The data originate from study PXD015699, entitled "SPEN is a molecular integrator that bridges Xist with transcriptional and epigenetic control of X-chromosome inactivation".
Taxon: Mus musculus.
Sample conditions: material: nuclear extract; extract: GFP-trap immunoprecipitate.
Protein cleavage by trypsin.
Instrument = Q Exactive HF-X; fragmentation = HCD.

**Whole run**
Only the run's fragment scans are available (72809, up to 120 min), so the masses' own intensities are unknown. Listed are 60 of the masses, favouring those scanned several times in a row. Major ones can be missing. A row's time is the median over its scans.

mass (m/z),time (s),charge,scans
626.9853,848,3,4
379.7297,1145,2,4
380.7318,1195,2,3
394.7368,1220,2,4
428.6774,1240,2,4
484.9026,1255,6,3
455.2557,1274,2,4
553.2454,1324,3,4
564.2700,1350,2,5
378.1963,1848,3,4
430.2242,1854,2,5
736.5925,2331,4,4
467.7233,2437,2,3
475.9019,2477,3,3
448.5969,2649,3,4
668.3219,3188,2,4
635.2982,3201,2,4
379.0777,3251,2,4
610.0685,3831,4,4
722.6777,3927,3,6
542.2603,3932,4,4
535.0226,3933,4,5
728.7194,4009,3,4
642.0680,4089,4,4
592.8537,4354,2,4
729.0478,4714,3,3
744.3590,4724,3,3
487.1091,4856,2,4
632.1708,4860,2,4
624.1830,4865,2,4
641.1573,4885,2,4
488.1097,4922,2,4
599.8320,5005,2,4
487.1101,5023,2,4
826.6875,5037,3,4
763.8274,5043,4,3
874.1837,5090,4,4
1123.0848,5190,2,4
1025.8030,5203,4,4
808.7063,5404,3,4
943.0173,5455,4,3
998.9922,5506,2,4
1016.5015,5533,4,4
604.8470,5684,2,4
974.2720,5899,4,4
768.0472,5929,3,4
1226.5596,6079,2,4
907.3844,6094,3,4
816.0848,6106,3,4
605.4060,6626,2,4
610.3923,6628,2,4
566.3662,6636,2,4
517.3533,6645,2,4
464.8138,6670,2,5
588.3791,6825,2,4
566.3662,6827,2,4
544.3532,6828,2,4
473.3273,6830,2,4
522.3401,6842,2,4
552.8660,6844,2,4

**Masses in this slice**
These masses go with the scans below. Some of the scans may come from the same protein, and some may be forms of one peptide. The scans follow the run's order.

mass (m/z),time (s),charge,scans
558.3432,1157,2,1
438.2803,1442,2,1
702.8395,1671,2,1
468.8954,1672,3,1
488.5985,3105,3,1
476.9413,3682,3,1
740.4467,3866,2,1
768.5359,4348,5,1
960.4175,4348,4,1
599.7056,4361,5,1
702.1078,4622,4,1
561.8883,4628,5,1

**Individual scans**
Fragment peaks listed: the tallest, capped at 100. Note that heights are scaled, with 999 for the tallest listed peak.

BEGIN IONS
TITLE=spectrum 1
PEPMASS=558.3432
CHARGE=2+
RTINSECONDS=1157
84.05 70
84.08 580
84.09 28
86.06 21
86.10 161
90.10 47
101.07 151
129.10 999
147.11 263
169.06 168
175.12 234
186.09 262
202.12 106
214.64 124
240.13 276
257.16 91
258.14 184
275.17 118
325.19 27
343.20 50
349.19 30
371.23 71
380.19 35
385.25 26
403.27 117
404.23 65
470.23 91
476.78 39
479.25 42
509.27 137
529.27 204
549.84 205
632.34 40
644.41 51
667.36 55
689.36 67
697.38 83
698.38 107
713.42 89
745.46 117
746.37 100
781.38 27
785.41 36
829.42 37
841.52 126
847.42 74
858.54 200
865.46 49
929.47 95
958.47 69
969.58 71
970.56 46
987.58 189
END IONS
Fragment assignments: 147.11 y1 +K, 275.17 y2 +Q, 403.27 y3 +K, 644.41 y5 +QI, 745.46 y6 +T, 858.54 y7 +L, 987.58 y8 +E, 258.14 b2 +KE, 371.23 b3 +L, 713.42 b6 +TQI, 841.52 b7 +K, 969.58 b8 +Q, 129.10 y1-18, 257.16 y2-18, 385.25 y3-18, 970.56 y8-17, 240.13 b2-18, 476.78 b8-17^2, 325.19 internal LTQ-18, 343.20 internal LTQ, 84.05 imm. E-18, 84.08 imm. K-17, 86.10 imm. L/I, 101.07 imm. Q
Candidate peptides:
* KELTQIKQK - confident, 99%
Source protein: Heterogeneous nuclear ribonucleoproteins C1/C2 (Hnrnpc, Q9Z204)

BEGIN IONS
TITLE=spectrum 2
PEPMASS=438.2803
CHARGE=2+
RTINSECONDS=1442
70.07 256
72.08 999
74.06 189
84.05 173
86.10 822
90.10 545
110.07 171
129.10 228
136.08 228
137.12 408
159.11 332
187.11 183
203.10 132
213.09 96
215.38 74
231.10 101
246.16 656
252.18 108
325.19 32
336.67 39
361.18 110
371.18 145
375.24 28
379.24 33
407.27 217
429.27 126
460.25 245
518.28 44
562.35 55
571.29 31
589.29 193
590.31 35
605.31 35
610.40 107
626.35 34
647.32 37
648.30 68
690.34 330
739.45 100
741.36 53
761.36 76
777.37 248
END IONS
Fragment assignments: 610.40 y5, 739.45 y6 +E, 379.24 b3 +K[+8.0142]EL, 137.12 y1-18, 429.27 p-18^2, 74.06 imm. T, 84.05 imm. E-18, 86.10 imm. L/I
Candidate peptides:
* K[+8.0142]ELTQIK[+8.0142] - doubtful, 35%
* other - leaning, 65%
Source protein: Heterogeneous nuclear ribonucleoproteins C1/C2 (Hnrnpc, Q9Z204) (or a close relative), if the peptide is right

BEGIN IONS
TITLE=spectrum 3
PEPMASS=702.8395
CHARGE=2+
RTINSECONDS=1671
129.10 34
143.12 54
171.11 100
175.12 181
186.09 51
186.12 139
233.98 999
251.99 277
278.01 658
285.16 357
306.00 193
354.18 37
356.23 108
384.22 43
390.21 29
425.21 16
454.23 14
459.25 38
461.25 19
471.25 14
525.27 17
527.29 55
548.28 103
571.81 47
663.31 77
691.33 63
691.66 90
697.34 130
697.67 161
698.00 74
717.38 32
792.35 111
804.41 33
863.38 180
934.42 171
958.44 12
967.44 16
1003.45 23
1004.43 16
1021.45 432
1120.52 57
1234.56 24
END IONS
Fragment assignments: 175.12 y1 +R, 390.21 y3 +SQ, 461.25 y4 +A, 548.28 y5 +S, 663.31 y6 +D, 792.35 y7 +E, 863.38 y8 +A, 934.42 y9 +A, 1021.45 y10 +S, 1120.52 y11 +V, 1234.56 y12 +N, 171.11 b2 +VA, 285.16 b3 +N, 384.22 b4 +V, 471.25 b5 +S, 1003.45 y10-18, 1004.43 y10-17, 454.23 b5-17, 525.27 b6-17, 143.12 a2, 356.23 a4
Candidate peptides:
* VANVSAAEDSASQR - confident, 99%
Source protein: Probable ATP-dependent RNA helicase DDX56 (Ddx56, Q9D0R4)

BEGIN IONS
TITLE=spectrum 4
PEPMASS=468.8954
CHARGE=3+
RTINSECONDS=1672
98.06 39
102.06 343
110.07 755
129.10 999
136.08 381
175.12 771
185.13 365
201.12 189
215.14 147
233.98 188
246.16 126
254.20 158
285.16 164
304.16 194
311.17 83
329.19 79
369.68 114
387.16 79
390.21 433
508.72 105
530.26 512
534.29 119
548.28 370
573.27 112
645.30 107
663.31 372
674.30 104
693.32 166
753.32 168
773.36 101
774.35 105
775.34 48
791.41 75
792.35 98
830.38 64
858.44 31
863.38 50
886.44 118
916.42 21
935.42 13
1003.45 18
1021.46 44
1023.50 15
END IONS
Same neutral mass as scan 3, in a different charge state and at about the same time. Shared peaks include scan 3's b3, y1, y3, y5, y6, y7, y8 and y10.
Fragment assignments: 175.12 y1 +R, 390.21 y3 +SQ, 548.28 y5 +SA, 663.31 y6 +D, 792.35 y7 +E, 863.38 y8 +A, 1021.46 y10 +SA, 285.16 b3 +VAN, 645.30 y6-18, 774.35 y7-18, 916.42 y9-18, 1003.45 y10-18, 102.06 imm. E
Candidate peptides:
* VANVSAAEDSASQR - confident, 99%
Source protein: Probable ATP-dependent RNA helicase DDX56 (Ddx56, Q9D0R4)

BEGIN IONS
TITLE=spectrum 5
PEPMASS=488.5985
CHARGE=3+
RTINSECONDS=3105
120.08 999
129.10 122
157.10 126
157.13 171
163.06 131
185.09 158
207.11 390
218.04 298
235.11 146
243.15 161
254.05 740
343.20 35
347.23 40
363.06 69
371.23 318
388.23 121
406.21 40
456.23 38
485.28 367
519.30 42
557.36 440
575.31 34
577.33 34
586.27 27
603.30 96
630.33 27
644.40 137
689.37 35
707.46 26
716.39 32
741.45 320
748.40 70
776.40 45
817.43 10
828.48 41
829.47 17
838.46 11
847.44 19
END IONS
Fragment assignments: 406.21 y3 +MQK, 519.30 y4 +L, 748.40 y6 +TQ, 456.23 b4, 603.30 b5 +F, 716.39 b6 +L, 817.43 b7 +T, 129.10 y1-18, 630.33 y5-17, 586.27 b5-17, 575.31 a5, 343.20 internal LTQ, 120.08 imm. F
Candidate peptides:
* NGRQFLTQLMQK - confident, 99%
Source protein: Splicing factor 3A subunit 1 (Sf3a1, Q8K4Z5)

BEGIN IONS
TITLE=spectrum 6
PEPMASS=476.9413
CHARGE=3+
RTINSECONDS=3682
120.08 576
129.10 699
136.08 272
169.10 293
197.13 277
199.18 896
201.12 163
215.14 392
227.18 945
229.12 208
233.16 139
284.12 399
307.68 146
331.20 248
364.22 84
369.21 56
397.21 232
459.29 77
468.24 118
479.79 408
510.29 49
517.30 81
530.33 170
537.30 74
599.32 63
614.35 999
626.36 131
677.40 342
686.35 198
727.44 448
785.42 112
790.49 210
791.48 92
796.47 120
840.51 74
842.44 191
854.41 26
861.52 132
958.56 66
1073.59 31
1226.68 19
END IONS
Fragment assignments: 331.20 y3 +PSK, 459.29 y4 +K, 530.33 y5 +A, 677.40 y6 +F, 790.49 y7 +L, 861.52 y8 +A, 958.56 y9 +P, 479.79 y9^2, 1073.59 y10 +D, 537.30 y10^2, 129.10 y1-18, 215.14 a2, 284.12 internal DPA, 397.21 internal IDPA, 120.08 imm. F
Candidate peptides:
* ELIDPALFAKPSK - confident, 99%
Source protein: Splicing regulator SDE2 (Sde2, Q8K1J5)

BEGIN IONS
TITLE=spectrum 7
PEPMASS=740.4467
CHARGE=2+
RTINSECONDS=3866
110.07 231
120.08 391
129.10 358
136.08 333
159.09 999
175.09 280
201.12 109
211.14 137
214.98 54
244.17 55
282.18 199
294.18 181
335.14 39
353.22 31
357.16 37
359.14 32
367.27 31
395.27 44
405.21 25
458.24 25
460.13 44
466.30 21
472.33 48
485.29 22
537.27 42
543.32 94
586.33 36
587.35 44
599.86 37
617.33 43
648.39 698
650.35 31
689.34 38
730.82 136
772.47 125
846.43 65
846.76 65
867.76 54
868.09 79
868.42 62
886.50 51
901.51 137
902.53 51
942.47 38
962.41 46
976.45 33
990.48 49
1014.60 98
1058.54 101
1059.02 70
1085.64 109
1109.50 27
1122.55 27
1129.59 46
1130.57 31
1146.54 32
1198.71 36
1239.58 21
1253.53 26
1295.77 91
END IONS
Fragment assignments: 472.33 y4, 587.35 y5 +D, 772.47 y7 +GK, 901.51 y8 +E, 1014.60 y9 +L, 1085.64 y10 +A, 543.32 y10^2, 1198.71 y11 +L, 599.86 y11^2, 1295.77 y12 +P, 648.39 y12^2, 282.18 b3 +AIP, 395.27 b4 +L, 466.30 b5 +A, 367.27 a4
Candidate peptides:
* AIPLALEGKDLLAR - confident, 99%
Source protein: Probable ATP-dependent RNA helicase DDX56 (Ddx56, Q9D0R4)

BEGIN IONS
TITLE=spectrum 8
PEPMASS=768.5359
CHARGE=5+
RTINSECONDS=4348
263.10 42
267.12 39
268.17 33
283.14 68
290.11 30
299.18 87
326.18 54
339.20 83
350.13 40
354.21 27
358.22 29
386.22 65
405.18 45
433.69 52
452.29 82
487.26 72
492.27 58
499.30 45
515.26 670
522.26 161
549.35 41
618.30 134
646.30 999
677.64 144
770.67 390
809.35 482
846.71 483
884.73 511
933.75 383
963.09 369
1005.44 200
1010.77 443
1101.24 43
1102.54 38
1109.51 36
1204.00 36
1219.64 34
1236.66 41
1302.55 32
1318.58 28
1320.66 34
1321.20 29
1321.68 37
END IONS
Fragment assignments: 522.26 y8^2, 677.64 y15^3, 884.73 y20^3, 933.75 y21^3 +F, 1010.77 y24^3 +GSS, 386.22 b4, 515.26 b5 +E, 646.30 b6 +M, 809.35 b7 +Y, 405.18 b7^2, 433.69 b8^2 +G, 1302.55 b12, 326.18 y3-17, 1204.00 y18-17^2, 487.26 a5, 618.30 a6, 263.10 internal FD, 350.13 internal SFD
Candidate peptides:
* RSAAEMYGSSFDLDYDFQRDYYDRMYSYPAR - fairly confident, 90%
Source protein: a variant or close relative of Heterogeneous nuclear ribonucleoproteins C1/C2 (Hnrnpc, Q9Z204)

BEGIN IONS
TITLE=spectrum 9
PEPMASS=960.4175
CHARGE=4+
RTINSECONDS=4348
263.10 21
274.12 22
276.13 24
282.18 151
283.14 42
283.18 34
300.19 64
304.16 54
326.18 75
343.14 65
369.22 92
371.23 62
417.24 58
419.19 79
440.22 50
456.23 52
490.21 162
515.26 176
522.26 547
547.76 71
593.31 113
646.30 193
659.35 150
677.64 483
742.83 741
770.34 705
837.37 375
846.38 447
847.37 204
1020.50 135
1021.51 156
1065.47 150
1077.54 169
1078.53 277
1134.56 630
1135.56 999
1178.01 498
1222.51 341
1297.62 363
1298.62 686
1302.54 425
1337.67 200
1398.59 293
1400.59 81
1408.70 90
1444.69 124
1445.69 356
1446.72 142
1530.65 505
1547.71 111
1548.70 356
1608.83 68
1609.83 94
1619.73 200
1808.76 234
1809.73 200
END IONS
The same neutral mass as scan 8, in a different charge state and at about the same time. Recurring here: that scan's b5, b6, b12, y8^2 and y15^3.
Fragment assignments: 593.31 y5, 522.26 y8^2 +RMY, 742.83 y11^2 +YYD, 677.64 y15^3, 770.34 y17^3 +YD, 846.38 y19^3 +LD, 515.26 b5, 646.30 b6 +M, 1302.54 b12, 1530.65 b14 +LD, 847.37 b15^2 +Y, 1808.76 b16 +D, 1178.01 b20^2, 1398.59 b23^2 +YYD, 326.18 y3-17, 276.13 internal FQ
Candidate peptides:
* RSAAEMYGSSFDLDYDFQRDYYDRMYSYPAR - fairly confident, 90%
Source protein: a variant or close relative of Heterogeneous nuclear ribonucleoproteins C1/C2 (Hnrnpc, Q9Z204)

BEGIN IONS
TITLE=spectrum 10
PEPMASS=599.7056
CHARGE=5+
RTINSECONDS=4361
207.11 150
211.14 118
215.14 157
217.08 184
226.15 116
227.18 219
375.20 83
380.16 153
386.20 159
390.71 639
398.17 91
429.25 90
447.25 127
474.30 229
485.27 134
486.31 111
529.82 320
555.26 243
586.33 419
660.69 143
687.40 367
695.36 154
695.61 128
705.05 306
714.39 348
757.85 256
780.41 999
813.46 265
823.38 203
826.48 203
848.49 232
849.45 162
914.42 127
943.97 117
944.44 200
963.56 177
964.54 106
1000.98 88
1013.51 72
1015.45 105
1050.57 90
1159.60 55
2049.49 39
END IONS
Fragment assignments: 555.26 y5, 780.41 y7 +PK, 390.71 y7^2, 447.25 y8^2 +I, 660.69 y17^3, 217.08 b2 +TD, 386.20 b7^2, 1015.45 b9 +ED, 757.85 b13^2, 823.38 b14^2 +M, 944.44 b16^2 +LE
Candidate peptides:
* TDEGRVLEDVREDMLETLIPKGEGHR - fairly confident, 90%
Source protein: G-patch domain and KOW motifs-containing protein (Gpkow, Q56A08)

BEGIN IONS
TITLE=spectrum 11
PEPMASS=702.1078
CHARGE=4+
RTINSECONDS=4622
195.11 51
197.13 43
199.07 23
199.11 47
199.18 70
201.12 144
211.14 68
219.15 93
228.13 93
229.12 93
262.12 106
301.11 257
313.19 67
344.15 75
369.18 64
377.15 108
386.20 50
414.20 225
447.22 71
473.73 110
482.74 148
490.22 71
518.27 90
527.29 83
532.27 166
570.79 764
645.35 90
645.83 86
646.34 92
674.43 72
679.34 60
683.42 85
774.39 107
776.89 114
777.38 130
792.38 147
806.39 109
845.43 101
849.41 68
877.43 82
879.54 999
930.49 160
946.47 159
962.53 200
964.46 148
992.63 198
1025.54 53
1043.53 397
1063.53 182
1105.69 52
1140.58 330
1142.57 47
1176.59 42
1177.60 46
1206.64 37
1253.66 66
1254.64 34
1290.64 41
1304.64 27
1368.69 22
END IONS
Fragment assignments: 645.35 y5, 774.39 y6 +E, 845.43 y7 +A, 946.47 y8 +T, 1043.53 y9 +P, 1140.58 y10 +P, 570.79 y10^2, 1253.66 y11 +L, 1368.69 y12 +D, 806.39 b7, 447.22 b8^2 +S, 964.46 b9 +A, 482.74 b9^2, 1063.53 b10 +V, 532.27 b10^2, 1290.64 b12 +LN, 645.83 b12^2, 776.89 b14^2 +FD, 930.49 b17^2 +LPP, 473.73 b9-18^2, 195.11 internal PP, 199.11 internal PT, 201.12 internal ID-28, 211.14 internal LP, 228.13 internal LN, 229.12 internal ID, 262.12 internal NF, 377.15 internal NFD, 777.38 b14^2 isotope
Candidate peptides:
* GIDFHHVSAVLNFDLPPTAEAYVHR - confident, 99%
Source protein: Probable ATP-dependent RNA helicase DDX56 (Ddx56, Q9D0R4)

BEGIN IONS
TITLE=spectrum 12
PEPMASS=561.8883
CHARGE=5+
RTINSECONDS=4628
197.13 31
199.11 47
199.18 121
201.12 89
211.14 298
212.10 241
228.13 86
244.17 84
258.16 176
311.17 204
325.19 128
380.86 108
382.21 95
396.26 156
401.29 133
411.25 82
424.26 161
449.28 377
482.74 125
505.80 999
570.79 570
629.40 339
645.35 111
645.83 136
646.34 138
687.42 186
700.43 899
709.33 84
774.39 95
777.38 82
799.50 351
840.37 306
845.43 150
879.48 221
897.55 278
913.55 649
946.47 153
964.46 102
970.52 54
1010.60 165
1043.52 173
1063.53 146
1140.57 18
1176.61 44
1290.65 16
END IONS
Same neutral mass as scan 11, in a different charge state and at about the same time. Recurring here: that scan's b12^2, y5, y6, y7, y8, y9, y10 and y10^2.
Fragment assignments: 411.25 y3 +VHR, 645.35 y5 +AY, 774.39 y6 +E, 845.43 y7 +A, 946.47 y8 +T, 1043.52 y9 +P, 1140.57 y10 +P, 570.79 y10^2, 380.86 y10^3, 964.46 b9, 482.74 b9^2, 1063.53 b10 +V, 1176.61 b11 +L, 1290.65 b12 +N, 645.83 b12^2, 646.34 b12^2 isotope
Candidate peptides:
* GIDFHHVSAVLNFDLPPTAEAYVHR - fairly confident, 90%
Source protein: Probable ATP-dependent RNA helicase DDX56 (Ddx56, Q9D0R4)
Likely interfering peptide: LPNVALDLLR [z=2] - 211.14 b2, 325.19 b3, 401.29 y3, 424.26 b4, 629.40 y5, 700.43 y6, 799.50 y7, 913.55 y8, 1010.60 y9

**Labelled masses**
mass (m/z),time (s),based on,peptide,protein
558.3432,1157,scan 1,KELTQIKQK,Hnrnpc
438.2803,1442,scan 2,K[+8.0142]ELTQIK[+8.0142] (only a guess),"Hnrnpc (or a close relative), if the peptide is right"
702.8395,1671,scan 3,VANVSAAEDSASQR,Ddx56
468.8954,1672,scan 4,VANVSAAEDSASQR,Ddx56
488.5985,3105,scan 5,NGRQFLTQLMQK,Sf3a1
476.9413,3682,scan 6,ELIDPALFAKPSK,Sde2
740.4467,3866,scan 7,AIPLALEGKDLLAR,Ddx56
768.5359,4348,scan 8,RSAAEMYGSSFDLDYDFQRDYYDRMYSYPAR,a variant or close relative of Hnrnpc
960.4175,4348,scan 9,RSAAEMYGSSFDLDYDFQRDYYDRMYSYPAR,a variant or close relative of Hnrnpc
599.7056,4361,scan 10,TDEGRVLEDVREDMLETLIPKGEGHR,Gpkow
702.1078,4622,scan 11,GIDFHHVSAVLNFDLPPTAEAYVHR,Ddx56
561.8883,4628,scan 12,GIDFHHVSAVLNFDLPPTAEAYVHR,Ddx56

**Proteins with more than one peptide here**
- Scans 1, 8 and 9: 2 peptides of Heterogeneous nuclear ribonucleoproteins C1/C2 (Hnrnpc, Q9Z204) or of its close relatives. Scan 2 may belong here too.
- Scans 3, 4, 7, 11 and 12: 3 peptides of Probable ATP-dependent RNA helicase DDX56 (Ddx56, Q9D0R4). These scans cover residues 37-50, 115-128 and 348-372 of its 546 residues.